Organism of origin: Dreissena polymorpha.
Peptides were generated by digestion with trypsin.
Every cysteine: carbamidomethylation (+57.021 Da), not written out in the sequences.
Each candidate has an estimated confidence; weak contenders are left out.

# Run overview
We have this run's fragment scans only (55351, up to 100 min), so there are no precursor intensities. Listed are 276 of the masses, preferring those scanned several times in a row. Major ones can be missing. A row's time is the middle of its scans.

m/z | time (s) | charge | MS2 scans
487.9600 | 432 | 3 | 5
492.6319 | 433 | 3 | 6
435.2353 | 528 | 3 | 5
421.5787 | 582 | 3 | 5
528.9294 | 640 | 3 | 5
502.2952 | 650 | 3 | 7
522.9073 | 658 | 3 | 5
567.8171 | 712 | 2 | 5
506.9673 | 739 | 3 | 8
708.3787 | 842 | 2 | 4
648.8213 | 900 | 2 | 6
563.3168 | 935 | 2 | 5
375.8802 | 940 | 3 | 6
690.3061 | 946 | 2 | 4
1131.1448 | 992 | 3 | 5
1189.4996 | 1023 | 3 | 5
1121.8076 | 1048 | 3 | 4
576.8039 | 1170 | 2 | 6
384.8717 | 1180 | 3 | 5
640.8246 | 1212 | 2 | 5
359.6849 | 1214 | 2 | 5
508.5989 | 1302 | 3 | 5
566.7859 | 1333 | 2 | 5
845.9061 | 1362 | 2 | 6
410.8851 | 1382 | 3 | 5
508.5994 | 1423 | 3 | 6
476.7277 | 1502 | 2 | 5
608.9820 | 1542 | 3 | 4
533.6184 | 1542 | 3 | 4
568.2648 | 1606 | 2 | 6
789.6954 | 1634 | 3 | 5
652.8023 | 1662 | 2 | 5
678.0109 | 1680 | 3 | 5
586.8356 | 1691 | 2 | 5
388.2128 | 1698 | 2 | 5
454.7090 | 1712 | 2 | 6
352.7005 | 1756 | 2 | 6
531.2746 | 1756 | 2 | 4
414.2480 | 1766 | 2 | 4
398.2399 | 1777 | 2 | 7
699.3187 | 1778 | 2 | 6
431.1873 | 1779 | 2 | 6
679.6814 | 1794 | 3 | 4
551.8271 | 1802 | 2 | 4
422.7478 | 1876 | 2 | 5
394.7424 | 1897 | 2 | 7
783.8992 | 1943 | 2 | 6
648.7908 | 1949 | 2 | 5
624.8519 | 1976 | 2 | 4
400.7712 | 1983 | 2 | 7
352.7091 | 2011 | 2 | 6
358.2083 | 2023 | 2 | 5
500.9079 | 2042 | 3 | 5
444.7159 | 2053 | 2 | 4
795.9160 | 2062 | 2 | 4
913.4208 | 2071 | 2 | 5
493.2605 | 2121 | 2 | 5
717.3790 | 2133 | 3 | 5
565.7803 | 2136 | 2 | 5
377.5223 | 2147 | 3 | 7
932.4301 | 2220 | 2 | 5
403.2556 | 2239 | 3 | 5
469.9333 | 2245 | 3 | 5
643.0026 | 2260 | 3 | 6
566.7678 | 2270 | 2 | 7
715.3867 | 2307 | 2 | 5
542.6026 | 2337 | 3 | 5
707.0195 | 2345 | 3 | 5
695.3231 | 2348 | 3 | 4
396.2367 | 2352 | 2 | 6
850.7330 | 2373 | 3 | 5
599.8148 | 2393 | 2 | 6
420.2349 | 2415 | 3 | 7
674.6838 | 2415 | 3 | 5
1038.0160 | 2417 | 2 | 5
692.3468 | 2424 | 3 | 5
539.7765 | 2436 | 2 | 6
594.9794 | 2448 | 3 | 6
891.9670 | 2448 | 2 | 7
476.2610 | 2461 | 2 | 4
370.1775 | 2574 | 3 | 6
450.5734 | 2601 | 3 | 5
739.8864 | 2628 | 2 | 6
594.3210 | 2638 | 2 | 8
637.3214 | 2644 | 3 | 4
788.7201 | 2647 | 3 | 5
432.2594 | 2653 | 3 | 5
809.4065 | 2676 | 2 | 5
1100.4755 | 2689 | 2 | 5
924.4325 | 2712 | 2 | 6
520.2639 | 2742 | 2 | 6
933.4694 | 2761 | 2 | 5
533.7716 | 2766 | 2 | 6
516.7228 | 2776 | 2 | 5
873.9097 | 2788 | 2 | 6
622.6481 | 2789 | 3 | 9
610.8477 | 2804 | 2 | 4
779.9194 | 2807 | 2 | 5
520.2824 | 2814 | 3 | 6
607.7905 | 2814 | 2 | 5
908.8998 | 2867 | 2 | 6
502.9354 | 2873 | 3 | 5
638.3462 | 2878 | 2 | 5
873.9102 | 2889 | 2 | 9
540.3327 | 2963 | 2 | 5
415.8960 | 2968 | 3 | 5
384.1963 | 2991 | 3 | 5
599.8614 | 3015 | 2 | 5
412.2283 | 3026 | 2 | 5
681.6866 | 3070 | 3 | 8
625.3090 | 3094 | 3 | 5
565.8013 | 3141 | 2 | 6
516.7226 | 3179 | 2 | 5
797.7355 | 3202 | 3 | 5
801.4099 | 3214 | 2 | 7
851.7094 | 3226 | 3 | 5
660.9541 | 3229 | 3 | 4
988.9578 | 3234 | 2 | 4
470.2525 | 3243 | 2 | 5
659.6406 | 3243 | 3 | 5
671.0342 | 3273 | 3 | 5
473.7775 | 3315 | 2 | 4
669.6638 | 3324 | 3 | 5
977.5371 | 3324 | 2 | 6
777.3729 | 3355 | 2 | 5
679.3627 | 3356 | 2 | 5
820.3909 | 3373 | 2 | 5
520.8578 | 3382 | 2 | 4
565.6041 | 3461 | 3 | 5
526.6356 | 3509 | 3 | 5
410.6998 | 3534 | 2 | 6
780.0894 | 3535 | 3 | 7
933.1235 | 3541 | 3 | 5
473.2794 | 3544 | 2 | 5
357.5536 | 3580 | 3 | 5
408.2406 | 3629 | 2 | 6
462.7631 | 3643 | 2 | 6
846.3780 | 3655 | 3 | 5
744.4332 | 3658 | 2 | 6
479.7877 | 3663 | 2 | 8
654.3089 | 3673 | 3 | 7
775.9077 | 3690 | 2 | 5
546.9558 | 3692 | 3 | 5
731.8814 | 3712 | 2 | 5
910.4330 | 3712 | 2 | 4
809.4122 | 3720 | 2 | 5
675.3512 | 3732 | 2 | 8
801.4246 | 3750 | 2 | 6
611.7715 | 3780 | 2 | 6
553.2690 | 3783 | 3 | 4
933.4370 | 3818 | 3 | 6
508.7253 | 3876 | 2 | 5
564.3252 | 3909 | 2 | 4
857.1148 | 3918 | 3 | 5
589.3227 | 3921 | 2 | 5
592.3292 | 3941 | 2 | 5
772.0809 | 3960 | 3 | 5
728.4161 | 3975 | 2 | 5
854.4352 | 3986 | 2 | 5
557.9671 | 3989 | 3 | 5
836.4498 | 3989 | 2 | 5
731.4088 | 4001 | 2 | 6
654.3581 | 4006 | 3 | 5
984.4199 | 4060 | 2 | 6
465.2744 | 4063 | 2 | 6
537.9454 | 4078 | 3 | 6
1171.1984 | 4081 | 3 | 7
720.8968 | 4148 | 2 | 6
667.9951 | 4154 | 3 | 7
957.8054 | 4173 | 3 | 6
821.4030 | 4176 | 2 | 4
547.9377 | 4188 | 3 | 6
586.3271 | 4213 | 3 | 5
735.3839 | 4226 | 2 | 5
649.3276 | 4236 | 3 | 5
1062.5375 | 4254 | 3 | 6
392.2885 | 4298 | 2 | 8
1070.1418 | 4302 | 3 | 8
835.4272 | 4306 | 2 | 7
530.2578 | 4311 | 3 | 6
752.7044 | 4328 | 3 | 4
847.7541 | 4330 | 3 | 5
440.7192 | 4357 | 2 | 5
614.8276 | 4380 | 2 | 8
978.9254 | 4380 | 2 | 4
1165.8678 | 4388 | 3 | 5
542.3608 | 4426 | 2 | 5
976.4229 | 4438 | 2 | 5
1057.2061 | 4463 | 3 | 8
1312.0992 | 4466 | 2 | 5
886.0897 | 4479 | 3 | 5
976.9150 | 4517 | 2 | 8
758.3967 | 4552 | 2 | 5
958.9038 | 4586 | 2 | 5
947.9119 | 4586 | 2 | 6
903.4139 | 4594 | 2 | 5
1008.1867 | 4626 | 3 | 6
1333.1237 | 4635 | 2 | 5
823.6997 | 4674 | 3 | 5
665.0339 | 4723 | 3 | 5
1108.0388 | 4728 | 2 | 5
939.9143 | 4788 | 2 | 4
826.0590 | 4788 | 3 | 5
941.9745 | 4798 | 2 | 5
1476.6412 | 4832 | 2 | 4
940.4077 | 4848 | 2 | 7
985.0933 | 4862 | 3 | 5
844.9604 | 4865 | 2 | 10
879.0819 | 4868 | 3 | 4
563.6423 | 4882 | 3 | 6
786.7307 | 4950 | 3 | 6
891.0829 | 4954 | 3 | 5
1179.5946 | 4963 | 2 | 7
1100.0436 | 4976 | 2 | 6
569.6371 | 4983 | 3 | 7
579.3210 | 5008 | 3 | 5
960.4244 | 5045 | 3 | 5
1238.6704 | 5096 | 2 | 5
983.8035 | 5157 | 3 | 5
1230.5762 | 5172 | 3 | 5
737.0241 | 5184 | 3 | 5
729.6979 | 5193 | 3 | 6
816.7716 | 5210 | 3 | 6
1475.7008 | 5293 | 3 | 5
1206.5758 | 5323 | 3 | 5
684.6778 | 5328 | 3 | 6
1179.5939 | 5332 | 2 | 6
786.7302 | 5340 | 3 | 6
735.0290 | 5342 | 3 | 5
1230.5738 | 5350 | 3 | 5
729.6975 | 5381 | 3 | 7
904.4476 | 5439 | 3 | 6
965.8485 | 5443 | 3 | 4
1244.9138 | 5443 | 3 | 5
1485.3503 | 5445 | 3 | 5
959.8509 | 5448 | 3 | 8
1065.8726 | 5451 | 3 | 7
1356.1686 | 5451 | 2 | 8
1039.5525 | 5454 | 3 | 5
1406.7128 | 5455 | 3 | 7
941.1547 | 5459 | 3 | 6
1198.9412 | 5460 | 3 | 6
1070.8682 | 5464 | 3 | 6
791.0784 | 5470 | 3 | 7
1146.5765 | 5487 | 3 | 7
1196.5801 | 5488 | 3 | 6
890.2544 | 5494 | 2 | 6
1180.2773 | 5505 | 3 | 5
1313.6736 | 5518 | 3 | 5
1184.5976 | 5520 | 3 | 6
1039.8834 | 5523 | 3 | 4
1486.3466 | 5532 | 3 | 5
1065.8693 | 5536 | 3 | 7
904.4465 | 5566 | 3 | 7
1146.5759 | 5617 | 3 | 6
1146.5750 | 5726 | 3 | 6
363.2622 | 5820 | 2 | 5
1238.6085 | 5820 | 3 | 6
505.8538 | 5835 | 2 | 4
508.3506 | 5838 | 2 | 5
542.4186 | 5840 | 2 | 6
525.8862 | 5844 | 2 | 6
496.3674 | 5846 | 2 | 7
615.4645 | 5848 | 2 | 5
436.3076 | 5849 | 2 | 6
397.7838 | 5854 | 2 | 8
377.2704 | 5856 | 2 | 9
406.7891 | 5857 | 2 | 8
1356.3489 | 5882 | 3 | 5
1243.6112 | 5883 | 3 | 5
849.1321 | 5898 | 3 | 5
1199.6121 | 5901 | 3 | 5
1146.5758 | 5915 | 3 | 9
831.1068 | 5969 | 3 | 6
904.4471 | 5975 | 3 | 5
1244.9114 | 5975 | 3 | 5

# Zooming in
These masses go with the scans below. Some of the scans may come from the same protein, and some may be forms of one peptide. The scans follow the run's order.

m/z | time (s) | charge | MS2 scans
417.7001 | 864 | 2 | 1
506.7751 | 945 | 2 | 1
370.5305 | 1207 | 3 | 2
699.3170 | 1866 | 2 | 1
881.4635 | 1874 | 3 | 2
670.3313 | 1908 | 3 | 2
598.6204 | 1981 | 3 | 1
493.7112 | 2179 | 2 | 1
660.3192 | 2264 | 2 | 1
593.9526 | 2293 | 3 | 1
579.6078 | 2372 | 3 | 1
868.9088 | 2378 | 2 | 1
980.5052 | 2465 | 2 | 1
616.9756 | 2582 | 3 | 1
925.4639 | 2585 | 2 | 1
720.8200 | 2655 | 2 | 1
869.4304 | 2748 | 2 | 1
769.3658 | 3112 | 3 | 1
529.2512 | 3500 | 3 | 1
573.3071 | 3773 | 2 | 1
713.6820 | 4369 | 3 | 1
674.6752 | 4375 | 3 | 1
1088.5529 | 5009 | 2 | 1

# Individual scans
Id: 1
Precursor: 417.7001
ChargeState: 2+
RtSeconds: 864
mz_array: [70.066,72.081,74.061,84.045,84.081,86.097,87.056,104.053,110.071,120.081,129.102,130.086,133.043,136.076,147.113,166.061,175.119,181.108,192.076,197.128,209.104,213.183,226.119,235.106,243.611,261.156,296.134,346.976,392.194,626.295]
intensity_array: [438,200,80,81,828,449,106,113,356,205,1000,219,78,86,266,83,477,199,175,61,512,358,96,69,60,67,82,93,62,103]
Shortlist:
1. AHSFMNK: 80%
2. something else: 20%
From: Cytochrome P450 (DPMN_191085, A0A9D3Y1S4), if the peptide is right
Annotated peaks: 84.081 is immonium K-NH3 | 87.056 is immonium N | 104.053 is immonium M | 110.071 is immonium H | 120.081 is immonium F | 129.102 is y1-H2O | 130.086 is y1-NH3 | 147.113 is y1 | 181.108 is a2 | 209.104 is b2 | 261.156 is y2 | 296.134 is b3 | 392.194 is y3 | 626.295 is y5

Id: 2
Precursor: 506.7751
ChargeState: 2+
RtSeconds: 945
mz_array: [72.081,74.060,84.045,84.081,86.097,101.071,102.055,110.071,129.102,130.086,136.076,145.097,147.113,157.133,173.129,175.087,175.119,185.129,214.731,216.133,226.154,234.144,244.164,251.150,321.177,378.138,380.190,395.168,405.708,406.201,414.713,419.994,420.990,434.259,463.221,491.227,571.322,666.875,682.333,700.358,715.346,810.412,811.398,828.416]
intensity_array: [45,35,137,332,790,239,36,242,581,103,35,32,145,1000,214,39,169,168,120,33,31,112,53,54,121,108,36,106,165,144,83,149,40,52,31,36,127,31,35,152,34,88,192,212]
Shortlist:
1. AIQEHLSSK: 99%
From: Myosin tail domain-containing protein (DPMN_036197, A0A9D4MAI0)
Annotated peaks: 84.045 is immonium E-H2O | 84.081 is immonium K-NH3 | 86.097 is immonium L/I | 101.071 is immonium Q | 102.055 is immonium E | 110.071 is immonium H | 129.102 is y1-H2O | 130.086 is y1-NH3 | 147.113 is y1 | 157.133 is a2 | 185.129 is b2 | 216.133 is y2-H2O | 234.144 is y2 | 251.150 is internal HL | 321.177 is y3 | 380.190 is internal EHL | 395.168 is internal QEH | 405.708 is y7-H2O 2+ | 406.201 is y7-NH3 2+ | 414.713 is y7 2+ | 434.259 is y4 | 571.322 is y5 | 700.358 is y6 | 810.412 is y7-H2O | 811.398 is y7-NH3 | 828.416 is y7

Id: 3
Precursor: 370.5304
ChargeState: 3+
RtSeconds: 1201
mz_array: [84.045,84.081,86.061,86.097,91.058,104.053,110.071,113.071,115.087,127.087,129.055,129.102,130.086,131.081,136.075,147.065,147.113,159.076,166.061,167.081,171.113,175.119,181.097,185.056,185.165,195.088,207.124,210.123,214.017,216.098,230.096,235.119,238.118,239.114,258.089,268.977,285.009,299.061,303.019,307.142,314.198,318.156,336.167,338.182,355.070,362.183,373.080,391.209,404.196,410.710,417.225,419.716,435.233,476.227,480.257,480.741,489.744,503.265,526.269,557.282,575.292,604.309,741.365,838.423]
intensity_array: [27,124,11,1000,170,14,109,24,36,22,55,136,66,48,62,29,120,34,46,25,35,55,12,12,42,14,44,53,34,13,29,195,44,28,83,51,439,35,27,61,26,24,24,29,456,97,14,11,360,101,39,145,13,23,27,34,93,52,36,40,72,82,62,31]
Shortlist:
1. IGTPHTVPCK: 99%
From: Small ribosomal subunit protein uS5 (DPMN_029942, A0A9D4RFX4)
Annotated peaks: 84.081 is immonium K-NH3 | 86.097 is immonium L/I | 110.071 is immonium H | 129.102 is y1-H2O | 130.086 is y1-NH3 | 131.081 is internal GT-CO | 147.113 is y1 | 159.076 is internal GT | 171.113 is b2 | 207.124 is internal PH-CO | 230.096 is internal PC-CO | 235.119 is internal PH | 239.114 is internal HT | 258.089 is internal PC | 307.142 is y2 | 318.156 is internal TPH-H2O | 336.167 is internal TPH | 338.182 is internal HTV | 362.183 is y6-H2O 2+ | 404.196 is y3 | 410.710 is y7-H2O 2+ | 419.716 is y7 2+ | 435.233 is internal PHTV | 489.744 is y9-H2O 2+ | 503.265 is y4 | 604.309 is y5 | 741.365 is y6 | 838.423 is y7

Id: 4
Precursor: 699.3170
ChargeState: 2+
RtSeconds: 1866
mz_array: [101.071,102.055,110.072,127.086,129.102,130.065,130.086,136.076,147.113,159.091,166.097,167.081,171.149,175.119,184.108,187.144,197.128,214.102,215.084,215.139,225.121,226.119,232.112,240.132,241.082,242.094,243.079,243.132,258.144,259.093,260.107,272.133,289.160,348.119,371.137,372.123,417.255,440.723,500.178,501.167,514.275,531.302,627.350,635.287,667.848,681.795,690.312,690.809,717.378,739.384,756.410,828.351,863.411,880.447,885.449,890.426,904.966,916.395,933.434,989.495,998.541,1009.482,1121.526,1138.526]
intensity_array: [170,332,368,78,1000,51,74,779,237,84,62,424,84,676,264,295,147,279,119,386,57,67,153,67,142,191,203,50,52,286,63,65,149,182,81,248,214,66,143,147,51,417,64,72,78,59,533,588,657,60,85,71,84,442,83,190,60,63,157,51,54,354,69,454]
Shortlist:
1. QMEEYWNKNR: 99%
From: Succinate dehydrogenase cytochrome b560 subunit, mitochondrial (DPMN_075748, A0A9D3YHK1)
Annotated peaks: 101.071 is a1 | 102.055 is immonium E | 136.076 is immonium Y | 159.091 is immonium W | 175.119 is y1 | 232.112 is a2 | 241.082 is internal EE-H2O | 242.094 is b2-H2O | 243.079 is b2-NH3 | 259.093 is internal EE | 260.107 is b2 | 272.133 is y2-NH3 | 289.160 is y2 | 371.137 is b3-H2O | 372.123 is b3-NH3 | 417.255 is y3 | 440.723 is y6 2+ | 500.178 is b4-H2O | 501.167 is b4-NH3 | 514.275 is y4-NH3 | 531.302 is y4 | 635.287 is y9 2+ | 690.312 is p-H2O 2+ | 690.809 is p-NH3 2+ | 717.378 is y5 | 863.411 is y6-NH3 | 880.447 is y6 | 1009.482 is y7 | 1138.526 is y8

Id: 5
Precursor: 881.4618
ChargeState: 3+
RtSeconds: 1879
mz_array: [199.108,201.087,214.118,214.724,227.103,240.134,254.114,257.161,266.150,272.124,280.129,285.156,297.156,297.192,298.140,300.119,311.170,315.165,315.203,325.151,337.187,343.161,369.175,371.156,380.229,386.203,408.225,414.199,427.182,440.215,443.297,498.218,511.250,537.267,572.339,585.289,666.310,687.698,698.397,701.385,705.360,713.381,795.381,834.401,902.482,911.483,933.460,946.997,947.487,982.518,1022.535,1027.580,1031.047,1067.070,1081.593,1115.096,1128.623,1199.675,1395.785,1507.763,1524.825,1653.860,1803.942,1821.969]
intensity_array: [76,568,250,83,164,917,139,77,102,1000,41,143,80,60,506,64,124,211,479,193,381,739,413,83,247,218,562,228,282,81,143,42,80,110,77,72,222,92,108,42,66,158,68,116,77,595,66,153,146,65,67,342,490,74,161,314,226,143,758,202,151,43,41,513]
Shortlist:
1. AEAAAPAPAAPAEEPVATPTKEEKPAK: 99%
From: Uncharacterized protein (DPMN_145072, A0A9D4J0V8)
Annotated peaks: 199.108 is internal TP | 201.087 is b2 | 214.118 is internal AAA | 227.103 is internal EP | 240.134 is internal AAP | 254.114 is b3-H2O | 266.150 is internal PAP | 272.124 is b3 | 280.129 is internal PAE-H2O | 297.192 is y3-H2O | 298.140 is internal PAE | 311.170 is internal AAAP | 315.165 is a4 | 315.203 is y3 | 325.151 is b4-H2O | 337.187 is internal APAP | 343.161 is b4 | 369.175 is internal APAE | 386.203 is a5 | 408.225 is internal PAPAA | 414.199 is b5 | 427.182 is internal PAEE | 443.297 is y4 | 511.250 is b6 | 537.267 is internal PAAPAE | 572.339 is y5 | 585.289 is internal PTKEE | 698.397 is y13 2+ | 701.385 is y6 | 713.381 is internal PTKEEK | 902.482 is y17-H2O 2+ | 911.483 is y17 2+ | 946.997 is y18 2+ | 982.518 is y19 2+ | 1022.535 is y20-NH3 2+ | 1027.580 is y9 | 1031.047 is y20 2+ | 1115.096 is y22 2+ | 1128.623 is y10 | 1199.675 is y11 | 1395.785 is y13 | 1524.825 is y14 | 1653.860 is y15 | 1803.942 is y17-H2O | 1821.969 is y17

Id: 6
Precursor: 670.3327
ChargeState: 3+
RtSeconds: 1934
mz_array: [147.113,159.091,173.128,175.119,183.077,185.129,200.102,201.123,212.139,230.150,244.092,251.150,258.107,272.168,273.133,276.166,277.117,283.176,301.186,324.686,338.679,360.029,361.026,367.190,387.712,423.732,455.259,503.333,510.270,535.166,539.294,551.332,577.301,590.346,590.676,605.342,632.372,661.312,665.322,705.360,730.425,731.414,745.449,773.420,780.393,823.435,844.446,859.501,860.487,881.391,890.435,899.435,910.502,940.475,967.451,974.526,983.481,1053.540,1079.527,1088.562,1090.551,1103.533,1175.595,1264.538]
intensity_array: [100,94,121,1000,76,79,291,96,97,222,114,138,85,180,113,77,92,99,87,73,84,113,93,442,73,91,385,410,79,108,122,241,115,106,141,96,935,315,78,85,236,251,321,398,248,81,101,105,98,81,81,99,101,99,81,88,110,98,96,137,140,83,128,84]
Shortlist:
1. TKAQFEESNDNIESLKR: 90%
From: Myosin tail domain-containing protein (DPMN_036197, A0A9D4MAI0)
Annotated peaks: 175.119 is y1 | 212.139 is b2-H2O | 230.150 is b2 | 283.176 is b3-H2O | 301.186 is b3 | 503.333 is y4 | 632.372 is y5 | 705.360 is b6 | 745.449 is y6 | 859.501 is y7 | 890.435 is y15 2+ | 974.526 is y8 | 1088.562 is y9 | 1175.595 is y10 | 1264.538 is b11

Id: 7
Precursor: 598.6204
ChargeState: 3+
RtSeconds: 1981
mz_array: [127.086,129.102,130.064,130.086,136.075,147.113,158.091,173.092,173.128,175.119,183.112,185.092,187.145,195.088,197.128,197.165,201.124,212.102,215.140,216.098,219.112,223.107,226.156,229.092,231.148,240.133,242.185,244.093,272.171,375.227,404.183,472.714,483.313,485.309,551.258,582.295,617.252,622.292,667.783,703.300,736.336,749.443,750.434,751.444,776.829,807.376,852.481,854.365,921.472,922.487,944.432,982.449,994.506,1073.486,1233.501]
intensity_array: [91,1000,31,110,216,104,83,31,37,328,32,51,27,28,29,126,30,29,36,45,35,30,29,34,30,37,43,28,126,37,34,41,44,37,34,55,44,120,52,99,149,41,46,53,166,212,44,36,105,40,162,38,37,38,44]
Shortlist:
1. KLFATCEHANAFNDR: 99%
From: Cytochrome P450 (DPMN_191085, A0A9D3Y1S4)
Annotated peaks: 158.091 is y1-NH3 | 175.119 is y1 | 242.185 is b2 | 272.171 is b5-H2O 2+ | 404.183 is y3 | 472.714 is y8 2+ | 551.258 is y4 | 617.252 is y10 2+ | 622.292 is y5 | 667.783 is y11 2+ | 703.300 is y12 2+ | 736.336 is y6 | 776.829 is y13 2+ | 807.376 is y7 | 944.432 is y8 | 1073.486 is y9 | 1233.501 is y10

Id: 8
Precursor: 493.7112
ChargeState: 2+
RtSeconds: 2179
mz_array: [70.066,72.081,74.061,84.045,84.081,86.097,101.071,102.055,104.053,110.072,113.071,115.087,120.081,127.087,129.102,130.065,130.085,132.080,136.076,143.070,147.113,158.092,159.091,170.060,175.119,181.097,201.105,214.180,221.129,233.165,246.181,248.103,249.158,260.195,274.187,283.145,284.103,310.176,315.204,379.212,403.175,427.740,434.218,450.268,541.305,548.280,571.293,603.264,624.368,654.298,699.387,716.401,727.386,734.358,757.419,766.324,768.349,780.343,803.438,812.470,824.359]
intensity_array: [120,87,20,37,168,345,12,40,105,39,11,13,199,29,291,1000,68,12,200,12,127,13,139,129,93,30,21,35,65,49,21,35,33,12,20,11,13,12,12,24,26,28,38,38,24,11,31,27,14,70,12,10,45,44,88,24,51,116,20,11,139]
Shortlist: unidentified

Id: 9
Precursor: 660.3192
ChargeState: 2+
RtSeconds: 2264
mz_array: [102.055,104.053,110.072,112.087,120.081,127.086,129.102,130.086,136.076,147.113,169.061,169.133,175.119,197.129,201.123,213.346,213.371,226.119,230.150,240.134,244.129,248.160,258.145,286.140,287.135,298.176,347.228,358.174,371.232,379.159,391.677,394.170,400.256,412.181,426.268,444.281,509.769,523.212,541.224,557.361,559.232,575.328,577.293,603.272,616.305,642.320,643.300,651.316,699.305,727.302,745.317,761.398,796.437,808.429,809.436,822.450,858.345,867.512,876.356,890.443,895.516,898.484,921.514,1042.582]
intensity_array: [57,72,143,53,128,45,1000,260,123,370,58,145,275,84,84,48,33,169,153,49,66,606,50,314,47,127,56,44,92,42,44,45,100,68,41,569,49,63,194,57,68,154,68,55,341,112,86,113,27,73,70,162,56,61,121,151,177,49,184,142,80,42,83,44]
Shortlist:
1. EGDKEWMPVTK: 99%
From: Small ribosomal subunit protein uS5 (DPMN_029942, A0A9D4RFX4)
Annotated peaks: 102.055 is a1 | 104.053 is immonium M | 129.102 is y1-H2O | 130.086 is y1-NH3 | 147.113 is y1 | 169.061 is b2-H2O | 169.133 is internal PV-CO | 197.129 is internal PV | 201.123 is internal VT | 230.150 is y2-H2O | 240.134 is internal KE-H2O | 244.129 is internal DK | 248.160 is y2 | 258.145 is internal KE | 298.176 is internal PVT | 347.228 is y3 | 412.181 is b4-H2O | 426.268 is y4-H2O | 444.281 is y4 | 509.769 is y8 2+ | 541.224 is b5-H2O | 559.232 is b5 | 575.328 is y5 | 651.316 is p-H2O 2+ | 727.302 is b6-H2O | 745.317 is b6 | 761.398 is y6 | 858.345 is b7-H2O | 876.356 is b7 | 890.443 is y7

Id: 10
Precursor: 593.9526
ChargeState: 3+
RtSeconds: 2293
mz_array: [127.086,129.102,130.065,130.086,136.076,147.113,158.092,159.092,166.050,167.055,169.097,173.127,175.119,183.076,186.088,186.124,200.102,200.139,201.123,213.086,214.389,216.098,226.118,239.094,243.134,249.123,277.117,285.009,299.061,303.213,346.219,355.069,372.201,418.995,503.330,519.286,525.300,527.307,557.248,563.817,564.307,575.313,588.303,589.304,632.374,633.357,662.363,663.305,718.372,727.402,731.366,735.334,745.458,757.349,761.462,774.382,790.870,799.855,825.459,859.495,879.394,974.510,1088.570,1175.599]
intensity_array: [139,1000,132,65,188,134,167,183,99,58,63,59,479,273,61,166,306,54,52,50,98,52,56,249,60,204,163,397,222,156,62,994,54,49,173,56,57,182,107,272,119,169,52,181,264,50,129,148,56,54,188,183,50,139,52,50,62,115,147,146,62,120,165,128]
Compared with scan 6, the neutral mass is about 229.14 Da lighter. Recurring here: that scan's y1, y4, y5, y6, y7, y9 and y10.
Shortlist:
1. AQFEESNDNIESLKR: 99%
From: Myosin tail domain-containing protein (DPMN_036197, A0A9D4MAI0)
Annotated peaks: 158.092 is y1-NH3 | 175.119 is y1 | 183.076 is b2-NH3 | 200.102 is b2 | 200.139 is y3-NH3 2+ | 303.213 is y2 | 503.330 is y4 | 588.303 is y10 2+ | 632.374 is y5 | 745.458 is y6 | 790.870 is y13 2+ | 859.495 is y7 | 1088.570 is y9 | 1175.599 is y10

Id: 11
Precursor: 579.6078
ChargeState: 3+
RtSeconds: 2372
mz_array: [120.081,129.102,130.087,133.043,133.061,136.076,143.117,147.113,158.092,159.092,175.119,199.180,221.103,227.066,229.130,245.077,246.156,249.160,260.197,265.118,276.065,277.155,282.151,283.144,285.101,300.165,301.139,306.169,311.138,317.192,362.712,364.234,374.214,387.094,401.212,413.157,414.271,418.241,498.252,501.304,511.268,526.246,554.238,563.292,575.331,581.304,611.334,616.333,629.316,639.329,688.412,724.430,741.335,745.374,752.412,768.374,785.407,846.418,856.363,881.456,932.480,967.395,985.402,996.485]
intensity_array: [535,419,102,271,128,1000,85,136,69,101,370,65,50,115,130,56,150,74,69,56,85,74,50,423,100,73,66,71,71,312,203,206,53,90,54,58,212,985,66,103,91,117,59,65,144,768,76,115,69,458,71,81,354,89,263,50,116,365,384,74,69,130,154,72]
Shortlist:
1. LLHM(+15.99)AGIEDCYTAAR: 99%
From: Small ribosomal subunit protein uS5 (DPMN_029942, A0A9D4RFX4)
Annotated peaks: 133.043 is immonium C(cam) | 136.076 is immonium Y | 158.092 is y1-NH3 | 175.119 is y1 | 199.180 is a2 | 227.066 is internal ED-H2O | 229.130 is y2-NH3 | 245.077 is internal ED | 246.156 is y2 | 265.118 is internal YT | 276.065 is internal DC | 282.151 is y5-H2O 2+ | 285.101 is internal HM(+15.99) | 300.165 is y3-NH3 | 317.192 is y3 | 364.234 is b3 | 401.212 is y4-NH3 | 418.241 is y4 | 511.268 is b4 | 563.292 is y5-H2O | 575.331 is b6-CH4SO | 581.304 is y5 | 611.334 is a6 | 639.329 is b6 | 688.412 is b7-CH4SO | 741.335 is y6 | 752.412 is b7 | 856.363 is y7 | 881.456 is b8 | 932.480 is b9-CH4SO | 967.395 is y8-H2O | 985.402 is y8 | 996.485 is b9

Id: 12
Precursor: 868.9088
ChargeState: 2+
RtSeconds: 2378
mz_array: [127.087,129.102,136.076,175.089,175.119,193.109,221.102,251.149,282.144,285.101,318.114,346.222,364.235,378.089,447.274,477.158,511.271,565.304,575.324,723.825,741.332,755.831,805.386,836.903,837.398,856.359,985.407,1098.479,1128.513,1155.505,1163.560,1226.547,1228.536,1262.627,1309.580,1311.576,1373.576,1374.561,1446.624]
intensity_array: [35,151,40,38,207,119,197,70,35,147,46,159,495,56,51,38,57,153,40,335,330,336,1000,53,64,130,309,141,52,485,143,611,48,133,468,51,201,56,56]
The same neutral mass as scan 11, in a different charge state and at about the same time. Recurring here: scan 11's b3, b4, y1, y6, y7 and y8.
Shortlist:
1. LLHM(+15.99)AGIEDCYTAAR: 99%
From: Small ribosomal subunit protein uS5 (DPMN_029942, A0A9D4RFX4)
Annotated peaks: 136.076 is immonium Y | 175.119 is y1 | 251.149 is internal LH | 285.101 is internal HM(+15.99) | 346.222 is b3-H2O | 364.235 is b3 | 511.271 is b4 | 723.825 is y13-CH4SO 2+ | 741.332 is y6 | 755.831 is y13 2+ | 836.903 is p-CH4SO 2+ | 837.398 is p-CH4SO 2+ 13C | 856.359 is y7 | 985.407 is y8 | 1098.479 is y9 | 1155.505 is y10 | 1226.547 is y11 | 1309.580 is y12-CH4SO | 1373.576 is y12

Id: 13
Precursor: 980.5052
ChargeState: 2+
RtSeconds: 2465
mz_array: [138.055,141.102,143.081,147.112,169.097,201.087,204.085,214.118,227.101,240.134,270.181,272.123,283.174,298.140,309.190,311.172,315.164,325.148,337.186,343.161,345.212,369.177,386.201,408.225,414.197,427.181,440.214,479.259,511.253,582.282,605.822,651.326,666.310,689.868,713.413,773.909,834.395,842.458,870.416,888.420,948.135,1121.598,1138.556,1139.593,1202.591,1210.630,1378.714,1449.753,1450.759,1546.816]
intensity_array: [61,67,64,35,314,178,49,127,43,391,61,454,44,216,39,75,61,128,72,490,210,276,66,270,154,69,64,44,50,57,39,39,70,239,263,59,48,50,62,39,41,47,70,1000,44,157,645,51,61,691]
Against scan 5, the neutral mass is about 682.37 Da lighter. Shared peaks include that scan's b2, b3, b4, b5 and b6. Shifted by that mass, divided by the ion's charge: scan 5's y9 to 345.212 (y3 here), y13 to 713.413 (y7 here), y14 to 842.458 (y8 here), y17 to 1139.593 (y11 here), y18 2+ to 605.822 (y12 2+ here).
Shortlist:
1. AEAAAPAPAAPAEEPVATPTK: 99%
From: Uncharacterized protein (DPMN_145072, A0A9D4J0V8)
Annotated peaks: 141.102 is internal AP-CO | 143.081 is internal AA | 147.112 is y1 | 169.097 is internal AP | 201.087 is b2 | 214.118 is internal AAA | 227.101 is internal EP | 240.134 is internal AAP | 272.123 is b3 | 298.140 is internal PAE | 311.172 is internal AAAP | 315.164 is a4 | 325.148 is b4-H2O | 337.186 is internal APAP | 343.161 is b4 | 345.212 is y3 | 369.177 is internal APAE | 386.201 is a5 | 408.225 is internal PAPAA | 414.197 is b5 | 427.181 is internal PAEE | 511.253 is b6 | 582.282 is b7 | 605.822 is y12 2+ | 689.868 is y14 2+ | 713.413 is y7 | 773.909 is y16 2+ | 842.458 is y8 | 1139.593 is y11 | 1210.630 is y12 | 1378.714 is y14 | 1449.753 is y15 | 1450.759 is y15 13C | 1546.816 is y16

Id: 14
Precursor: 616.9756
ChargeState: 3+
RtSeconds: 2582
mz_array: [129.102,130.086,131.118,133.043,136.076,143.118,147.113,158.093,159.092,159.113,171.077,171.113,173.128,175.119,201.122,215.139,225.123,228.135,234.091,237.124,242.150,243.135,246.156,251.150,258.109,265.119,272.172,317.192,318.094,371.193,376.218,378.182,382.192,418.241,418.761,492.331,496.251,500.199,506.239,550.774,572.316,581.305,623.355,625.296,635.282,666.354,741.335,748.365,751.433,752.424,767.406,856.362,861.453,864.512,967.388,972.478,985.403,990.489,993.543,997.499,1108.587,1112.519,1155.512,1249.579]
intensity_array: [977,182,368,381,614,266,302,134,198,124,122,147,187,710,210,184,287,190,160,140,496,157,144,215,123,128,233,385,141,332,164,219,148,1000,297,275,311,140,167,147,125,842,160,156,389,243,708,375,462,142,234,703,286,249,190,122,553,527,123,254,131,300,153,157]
Compared with scan 12, the neutral mass is about 112.10 Da heavier. The peaks in common include that scan's y1, y6, y7, y8 and y10.
Shortlist:
1. KLLHMAGIEDCYTAAR: 99%
From: Small ribosomal subunit protein uS5 (DPMN_029942, A0A9D4RFX4)
Annotated peaks: 133.043 is immonium C(cam) | 136.076 is immonium Y | 143.118 is internal GI-CO | 158.093 is y1-NH3 | 171.113 is internal GI | 175.119 is y1 | 215.139 is internal IE-CO | 225.123 is internal IE-H2O | 237.124 is internal YT-CO | 242.150 is internal AGI | 243.135 is internal IE | 246.156 is y2 | 251.150 is internal LH | 265.119 is internal YT | 317.192 is y3 | 371.193 is internal AGIE | 376.218 is b7 2+ | 382.192 is internal LHM | 418.241 is y4 | 492.331 is b4 | 581.305 is y5 | 741.335 is y6 | 751.433 is b7 | 856.362 is y7 | 864.512 is b8 | 967.388 is y8-H2O | 985.403 is y8 | 1108.587 is b10 | 1155.512 is y10
Probable second peptide in the scan: CTVQLHDTETGLSAYR/3 at m/z 617.63, with 496.251 is y4 | 666.354 is y6 | 767.406 is y7 | 997.499 is y9 | 1112.519 is y10 | 1249.579 is y11

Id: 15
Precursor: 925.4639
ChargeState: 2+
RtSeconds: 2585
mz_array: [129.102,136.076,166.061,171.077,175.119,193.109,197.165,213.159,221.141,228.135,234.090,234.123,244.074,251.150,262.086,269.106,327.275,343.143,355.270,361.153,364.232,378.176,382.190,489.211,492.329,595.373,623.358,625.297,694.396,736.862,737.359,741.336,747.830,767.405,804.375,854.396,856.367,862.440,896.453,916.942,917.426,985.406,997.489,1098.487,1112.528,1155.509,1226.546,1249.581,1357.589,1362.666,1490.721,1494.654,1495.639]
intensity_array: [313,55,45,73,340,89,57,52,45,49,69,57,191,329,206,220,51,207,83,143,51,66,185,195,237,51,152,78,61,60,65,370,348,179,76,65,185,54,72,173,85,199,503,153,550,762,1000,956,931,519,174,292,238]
Shortlist:
1. KLLHMAGIEDCYTAAR as its M+1 isotope: 99%
From: Small ribosomal subunit protein uS5 (DPMN_029942, A0A9D4RFX4)
Annotated peaks: 136.076 is immonium Y | 175.119 is y1 | 251.150 is internal LH | 269.106 is internal HM | 327.275 is a3 | 355.270 is b3 | 364.232 is internal LLH | 382.190 is internal LHM | 492.329 is b4 | 741.336 is y6 | 747.830 is y13 2+ | 804.375 is y14 2+ | 856.367 is y7 | 985.406 is y8 | 1098.487 is y9 | 1155.509 is y10 | 1226.546 is y11 | 1357.589 is y12 | 1494.654 is y13

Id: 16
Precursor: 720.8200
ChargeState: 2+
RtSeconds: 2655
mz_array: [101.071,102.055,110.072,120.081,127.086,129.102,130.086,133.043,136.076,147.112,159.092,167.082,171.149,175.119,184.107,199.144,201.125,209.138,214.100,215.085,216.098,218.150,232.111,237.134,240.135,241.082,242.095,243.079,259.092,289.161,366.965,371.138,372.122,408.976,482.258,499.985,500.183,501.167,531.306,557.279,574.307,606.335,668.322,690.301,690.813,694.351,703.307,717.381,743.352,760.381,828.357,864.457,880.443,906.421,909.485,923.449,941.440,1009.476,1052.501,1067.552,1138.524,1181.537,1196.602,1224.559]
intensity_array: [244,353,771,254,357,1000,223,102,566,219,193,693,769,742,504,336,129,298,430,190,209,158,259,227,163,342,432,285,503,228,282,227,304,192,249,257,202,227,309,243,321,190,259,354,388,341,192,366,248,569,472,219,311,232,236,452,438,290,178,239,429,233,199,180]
Relative to scan 4, this peptide measures about 43.01 Da heavier. Shared peaks include scan 4's y1 and y2. Shifted by that mass: that scan's y4 to 574.307, y5 to 760.381, y6 to 923.449, y7 to 1052.501, y8 to 1181.537.
Shortlist:
1. QMEEYWNK(+43.01)NR: 90%
From: Succinate dehydrogenase cytochrome b560 subunit, mitochondrial (DPMN_075748, A0A9D3YHK1)
Annotated peaks: 101.071 is a1 | 102.055 is immonium E | 136.076 is immonium Y | 159.092 is immonium W | 175.119 is y1 | 232.111 is a2 | 242.095 is b2-H2O | 243.079 is b2-NH3 | 289.161 is y2 | 371.138 is b3-H2O | 372.122 is b3-NH3 | 500.183 is b4-H2O | 501.167 is b4-NH3 | 557.279 is y4-NH3 | 574.307 is y4 | 743.352 is y5-NH3 | 760.381 is y5 | 906.421 is y6-NH3 | 923.449 is y6 | 1052.501 is y7 | 1181.537 is y8

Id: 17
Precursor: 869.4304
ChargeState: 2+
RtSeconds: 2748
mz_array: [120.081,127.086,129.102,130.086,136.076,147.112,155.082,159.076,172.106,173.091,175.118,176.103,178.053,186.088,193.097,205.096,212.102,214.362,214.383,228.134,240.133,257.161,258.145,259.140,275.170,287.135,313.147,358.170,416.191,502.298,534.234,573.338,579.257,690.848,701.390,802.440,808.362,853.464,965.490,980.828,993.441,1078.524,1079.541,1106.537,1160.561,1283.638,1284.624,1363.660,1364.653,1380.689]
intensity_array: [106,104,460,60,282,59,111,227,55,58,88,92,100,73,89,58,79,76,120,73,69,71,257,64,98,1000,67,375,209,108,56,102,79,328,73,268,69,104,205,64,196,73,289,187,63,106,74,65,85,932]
Shortlist:
1. TGQAPGFNYTQANIQK: 99%
From: Cytochrome c domain-containing protein (DPMN_149556, A0A9D4FHL8)
Annotated peaks: 120.081 is immonium F | 127.086 is internal PG-CO | 129.102 is y1-H2O | 130.086 is y1-NH3 | 136.076 is immonium Y | 147.112 is y1 | 155.082 is internal PG | 159.076 is b2 | 186.088 is internal GQ | 205.096 is internal GF | 228.134 is internal NI | 257.161 is y2-H2O | 258.145 is y2-NH3 | 259.140 is a3 | 275.170 is y2 | 287.135 is b3 | 358.170 is b4 | 416.191 is internal PGFN | 502.298 is y4 | 573.338 is y5 | 579.257 is internal PGFNY | 690.848 is y12 2+ | 701.390 is y6 | 802.440 is y7 | 965.490 is y8 | 1079.541 is y9 | 1283.638 is y11 | 1363.660 is y12-NH3 | 1364.653 is y12-NH3 13C | 1380.689 is y12

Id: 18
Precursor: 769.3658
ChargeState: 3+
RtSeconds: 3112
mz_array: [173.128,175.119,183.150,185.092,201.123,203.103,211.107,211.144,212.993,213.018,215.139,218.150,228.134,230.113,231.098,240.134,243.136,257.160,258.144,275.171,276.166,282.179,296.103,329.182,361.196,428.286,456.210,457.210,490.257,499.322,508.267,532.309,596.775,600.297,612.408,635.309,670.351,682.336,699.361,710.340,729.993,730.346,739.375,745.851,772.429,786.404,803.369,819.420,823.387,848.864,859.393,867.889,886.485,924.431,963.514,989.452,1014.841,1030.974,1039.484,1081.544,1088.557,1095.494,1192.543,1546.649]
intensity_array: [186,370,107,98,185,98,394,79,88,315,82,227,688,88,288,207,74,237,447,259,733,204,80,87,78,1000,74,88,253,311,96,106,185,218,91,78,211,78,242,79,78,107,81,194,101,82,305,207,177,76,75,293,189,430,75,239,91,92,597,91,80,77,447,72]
Shortlist:
1. VQTELEDAEERADSAEGSLQK as its M+1 isotope: 99%
From: Myosin tail domain-containing protein (DPMN_036197, A0A9D4MAI0)
Annotated peaks: 211.107 is b2-NH3 | 228.134 is b2 | 257.160 is y2-H2O | 258.144 is y2-NH3 | 275.171 is y2 | 329.182 is b3 | 532.309 is y5 | 682.336 is b6-H2O | 710.340 is y13 2+ | 745.851 is y14 2+ | 803.369 is y15 2+ | 819.420 is y8 | 867.889 is y16 2+ | 924.431 is y17 2+ | 1030.974 is y19-NH3 2+ | 1039.484 is y19 2+

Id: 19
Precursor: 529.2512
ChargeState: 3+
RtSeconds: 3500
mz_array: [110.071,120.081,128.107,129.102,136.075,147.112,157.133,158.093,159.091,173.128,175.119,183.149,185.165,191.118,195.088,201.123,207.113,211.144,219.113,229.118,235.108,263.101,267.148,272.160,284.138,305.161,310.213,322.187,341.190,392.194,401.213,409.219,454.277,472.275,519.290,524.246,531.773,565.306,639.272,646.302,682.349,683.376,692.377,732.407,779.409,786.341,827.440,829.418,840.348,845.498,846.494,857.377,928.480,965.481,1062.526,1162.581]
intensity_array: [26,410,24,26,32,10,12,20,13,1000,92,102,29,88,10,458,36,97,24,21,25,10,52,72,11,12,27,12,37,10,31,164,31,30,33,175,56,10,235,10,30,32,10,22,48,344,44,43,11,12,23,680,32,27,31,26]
Shortlist:
1. FFNDPWSYKPER: 90%
From: Cytochrome P450 (DPMN_191085, A0A9D3Y1S4)
Annotated peaks: 120.081 is immonium F | 136.075 is immonium Y | 158.093 is y1-NH3 | 159.091 is immonium W | 175.119 is y1 | 267.148 is a2 | 401.213 is y3 | 531.773 is y8 2+ | 646.302 is y10 2+ | 692.377 is y5 | 779.409 is y6 | 965.481 is y7 | 1062.526 is y8

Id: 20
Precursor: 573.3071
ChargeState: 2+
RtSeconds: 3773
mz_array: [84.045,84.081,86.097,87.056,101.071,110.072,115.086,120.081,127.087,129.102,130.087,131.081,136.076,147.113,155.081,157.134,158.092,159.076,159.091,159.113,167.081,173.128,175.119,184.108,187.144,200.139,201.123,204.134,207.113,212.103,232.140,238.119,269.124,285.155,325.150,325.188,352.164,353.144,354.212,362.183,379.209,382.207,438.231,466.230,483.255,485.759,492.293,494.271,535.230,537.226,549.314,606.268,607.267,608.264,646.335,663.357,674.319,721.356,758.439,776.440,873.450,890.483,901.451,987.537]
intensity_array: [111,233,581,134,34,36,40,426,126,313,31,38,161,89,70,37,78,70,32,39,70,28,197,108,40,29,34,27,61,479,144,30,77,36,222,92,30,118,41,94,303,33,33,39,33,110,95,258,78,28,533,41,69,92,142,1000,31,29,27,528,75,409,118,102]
Shortlist:
1. TGPNLNGIFGR: 99%
From: Cytochrome c domain-containing protein (DPMN_149556, A0A9D4FHL8)
Annotated peaks: 86.097 is immonium L/I | 87.056 is immonium N | 120.081 is immonium F | 127.087 is internal GP-CO | 131.081 is a2 | 155.081 is internal GP | 158.092 is y1-NH3 | 159.076 is b2 | 175.119 is y1 | 184.108 is internal PN-CO | 212.103 is internal PN | 232.140 is y2 | 238.119 is b3-H2O | 269.124 is internal GPN | 285.155 is internal LNG | 325.188 is internal PNL | 352.164 is b4-H2O | 353.144 is b4-NH3 | 362.183 is y3-NH3 | 379.209 is y3 | 382.207 is internal GPNL | 466.230 is b5-NH3 | 483.255 is b5 | 485.759 is y9-NH3 2+ | 492.293 is y4 | 494.271 is y9 2+ | 549.314 is y5 | 646.335 is y6-NH3 | 663.357 is y6 | 776.440 is y7 | 873.450 is y8-NH3 | 890.483 is y8 | 987.537 is y9

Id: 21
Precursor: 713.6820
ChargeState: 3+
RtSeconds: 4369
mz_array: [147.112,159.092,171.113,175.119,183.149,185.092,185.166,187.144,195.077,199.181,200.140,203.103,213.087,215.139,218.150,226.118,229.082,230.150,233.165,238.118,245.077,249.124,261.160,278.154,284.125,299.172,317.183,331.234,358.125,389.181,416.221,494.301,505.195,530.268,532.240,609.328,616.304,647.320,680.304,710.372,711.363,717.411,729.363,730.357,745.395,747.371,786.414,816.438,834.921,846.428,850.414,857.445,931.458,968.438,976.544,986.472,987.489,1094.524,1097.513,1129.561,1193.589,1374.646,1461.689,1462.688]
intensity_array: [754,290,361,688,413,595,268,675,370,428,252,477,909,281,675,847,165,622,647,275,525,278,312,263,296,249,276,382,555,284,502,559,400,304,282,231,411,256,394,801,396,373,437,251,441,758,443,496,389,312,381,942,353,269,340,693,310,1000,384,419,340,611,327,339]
Shortlist:
1. ETAFTKSPYQEFTDYLAK: 99%
From: Small ribosomal subunit protein uS5 (DPMN_029942, A0A9D4RFX4)
Annotated peaks: 147.112 is y1 | 200.140 is y2-H2O | 203.103 is a2 | 213.087 is b2-H2O | 218.150 is y2 | 284.125 is b3-H2O | 299.172 is internal TKS-H2O | 317.183 is internal TKS | 331.234 is y3 | 389.181 is internal PYQ | 494.301 is y4 | 532.240 is b5-H2O | 609.328 is y5 | 710.372 is y6 | 747.371 is b7-H2O | 857.445 is y7 | 986.472 is y8 | 1097.513 is y9-NH3 | 1374.646 is y11 | 1461.689 is y12 | 1462.688 is y12 13C

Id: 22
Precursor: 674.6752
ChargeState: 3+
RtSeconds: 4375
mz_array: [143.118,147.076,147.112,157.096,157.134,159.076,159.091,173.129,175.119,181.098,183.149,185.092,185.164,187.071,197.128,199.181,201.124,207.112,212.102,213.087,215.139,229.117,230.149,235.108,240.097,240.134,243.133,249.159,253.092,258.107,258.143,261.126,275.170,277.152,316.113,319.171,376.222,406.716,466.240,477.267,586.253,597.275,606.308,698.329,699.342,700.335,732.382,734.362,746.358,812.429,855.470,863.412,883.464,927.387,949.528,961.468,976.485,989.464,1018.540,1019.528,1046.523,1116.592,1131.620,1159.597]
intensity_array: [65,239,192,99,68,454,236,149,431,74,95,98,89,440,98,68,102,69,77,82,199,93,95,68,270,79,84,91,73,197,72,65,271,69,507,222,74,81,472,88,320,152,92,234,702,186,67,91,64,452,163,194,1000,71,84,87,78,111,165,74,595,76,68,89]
Shortlist:
1. NERADLIAYLEQETTKQ: 99%
From: Cytochrome c domain-containing protein (DPMN_149556, A0A9D4FHL8)
Annotated peaks: 147.076 is y1 | 258.143 is y2-NH3 | 275.170 is y2 | 376.222 is y3 | 406.716 is b7 2+ | 477.267 is y4 | 586.253 is b5 | 606.308 is y5 | 699.342 is b6 | 700.335 is b12-NH3 2+ | 734.362 is y6 | 812.429 is b7 | 855.470 is a8 | 863.412 is y7 | 883.464 is b8 | 976.485 is y8 | 1046.523 is b9 | 1131.620 is a10 | 1159.597 is b10

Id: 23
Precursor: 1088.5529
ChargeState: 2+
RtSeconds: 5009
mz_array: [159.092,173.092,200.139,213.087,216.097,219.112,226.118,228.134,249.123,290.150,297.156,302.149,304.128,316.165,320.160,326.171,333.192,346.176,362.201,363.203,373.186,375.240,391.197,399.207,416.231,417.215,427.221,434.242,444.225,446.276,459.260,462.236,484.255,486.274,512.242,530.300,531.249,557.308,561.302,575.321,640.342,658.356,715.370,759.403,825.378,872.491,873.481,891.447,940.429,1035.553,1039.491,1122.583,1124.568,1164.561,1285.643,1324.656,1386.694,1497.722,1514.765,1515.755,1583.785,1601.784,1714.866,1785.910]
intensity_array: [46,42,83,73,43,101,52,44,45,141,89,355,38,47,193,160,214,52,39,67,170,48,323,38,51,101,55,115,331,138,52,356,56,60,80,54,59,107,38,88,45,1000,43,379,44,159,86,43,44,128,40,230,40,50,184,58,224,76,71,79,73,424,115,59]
Shortlist:
1. ATFAAISQTYSYLTPDLWK: 99%
From: Small ribosomal subunit protein uS5 (DPMN_029942, A0A9D4RFX4)
Annotated peaks: 159.092 is immonium W | 173.092 is b2 | 213.087 is internal PD | 216.097 is internal SQ | 219.112 is internal FA | 249.123 is internal TF | 290.150 is internal FAA | 302.149 is b3-H2O | 316.165 is y2-NH3 | 320.160 is b3 | 326.171 is internal PDL | 333.192 is y2 | 363.203 is a4 | 373.186 is b4-H2O | 391.197 is b4 | 427.221 is internal LTPD | 434.242 is a5 | 444.225 is b5-H2O | 446.276 is y3 | 462.236 is b5 | 557.308 is b6-H2O | 561.302 is y4 | 575.321 is b6 | 640.342 is y5-H2O | 658.356 is y5 | 759.403 is y6 | 872.491 is y7 | 1035.553 is y8 | 1122.583 is y9 | 1285.643 is y10 | 1386.694 is y11 | 1497.722 is y12-NH3 | 1514.765 is y12 | 1583.785 is y13-H2O | 1601.784 is y13 | 1714.866 is y14 | 1785.910 is y15

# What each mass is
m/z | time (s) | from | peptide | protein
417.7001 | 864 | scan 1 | AHSFMNK (uncertain) | Cytochrome P450 (A0A9D3Y1S4), if the peptide is right
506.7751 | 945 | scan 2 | AIQEHLSSK | Myosin tail domain-containing protein (A0A9D4MAI0)
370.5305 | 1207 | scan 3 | IGTPHTVPCK | Small ribosomal subunit protein uS5 (A0A9D4RFX4)
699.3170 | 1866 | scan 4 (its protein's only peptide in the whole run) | QMEEYWNKNR | Succinate dehydrogenase cytochrome b560 subunit, mitochondrial (A0A9D3YHK1) (rests on one peptide)
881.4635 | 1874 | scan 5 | AEAAAPAPAAPAEEPVATPTKEEKPAK | Uncharacterized protein (A0A9D4J0V8)
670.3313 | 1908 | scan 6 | TKAQFEESNDNIESLKR | Myosin tail domain-containing protein (A0A9D4MAI0)
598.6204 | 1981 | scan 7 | KLFATCEHANAFNDR | Cytochrome P450 (A0A9D3Y1S4)
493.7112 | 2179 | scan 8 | unlabelled | -
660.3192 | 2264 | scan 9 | EGDKEWMPVTK | Small ribosomal subunit protein uS5 (A0A9D4RFX4)
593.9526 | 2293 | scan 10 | AQFEESNDNIESLKR | Myosin tail domain-containing protein (A0A9D4MAI0)
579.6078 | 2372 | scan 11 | LLHM(+15.99)AGIEDCYTAAR | Small ribosomal subunit protein uS5 (A0A9D4RFX4)
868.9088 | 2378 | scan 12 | LLHM(+15.99)AGIEDCYTAAR | Small ribosomal subunit protein uS5 (A0A9D4RFX4)
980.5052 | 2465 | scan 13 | AEAAAPAPAAPAEEPVATPTK | Uncharacterized protein (A0A9D4J0V8)
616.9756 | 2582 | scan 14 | KLLHMAGIEDCYTAAR | Small ribosomal subunit protein uS5 (A0A9D4RFX4)
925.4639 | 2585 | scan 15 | KLLHMAGIEDCYTAAR as its M+1 isotope | Small ribosomal subunit protein uS5 (A0A9D4RFX4)
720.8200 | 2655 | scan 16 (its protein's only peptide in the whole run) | QMEEYWNK(+43.01)NR | Succinate dehydrogenase cytochrome b560 subunit, mitochondrial (A0A9D3YHK1) (rests on one peptide)
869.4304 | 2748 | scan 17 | TGQAPGFNYTQANIQK | Cytochrome c domain-containing protein (A0A9D4FHL8)
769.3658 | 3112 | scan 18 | VQTELEDAEERADSAEGSLQK as its M+1 isotope | Myosin tail domain-containing protein (A0A9D4MAI0)
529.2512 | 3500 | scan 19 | FFNDPWSYKPER | Cytochrome P450 (A0A9D3Y1S4)
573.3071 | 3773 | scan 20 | TGPNLNGIFGR | Cytochrome c domain-containing protein (A0A9D4FHL8)
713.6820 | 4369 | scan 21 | ETAFTKSPYQEFTDYLAK | Small ribosomal subunit protein uS5 (A0A9D4RFX4)
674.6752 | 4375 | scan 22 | NERADLIAYLEQETTKQ | Cytochrome c domain-containing protein (A0A9D4FHL8)
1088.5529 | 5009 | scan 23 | ATFAAISQTYSYLTPDLWK | Small ribosomal subunit protein uS5 (A0A9D4RFX4)

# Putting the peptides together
- Scans 2, 6, 10 and 18: 4 peptides of Myosin tail domain-containing protein (DPMN_036197, A0A9D4MAI0). These scans cover residues 473-481, 688-704 and 1103-1123 of its 1180 residues.
- Scans 3, 9, 11, 12, 14, 15, 21 and 23: 6 peptides of Small ribosomal subunit protein uS5 (DPMN_029942, A0A9D4RFX4). These scans cover residues 52-62, 171-180, 209-224 and 236-272 of its 287 residues.
- Scans 5 and 13: 2 peptides of Uncharacterized protein (DPMN_145072, A0A9D4J0V8). These scans cover residues 9-35 of its 63 residues.
- Scans 7 and 19: 2 peptides of Cytochrome P450 (DPMN_191085, A0A9D3Y1S4). These scans cover residues 102-116 and 415-426 of its 512 residues. Scan 1 may belong here too.
- Scans 17, 20 and 22: 3 peptides of Cytochrome c domain-containing protein (DPMN_149556, A0A9D4FHL8). These scans cover residues 34-44, 46-61 and 95-111 of its 111 residues.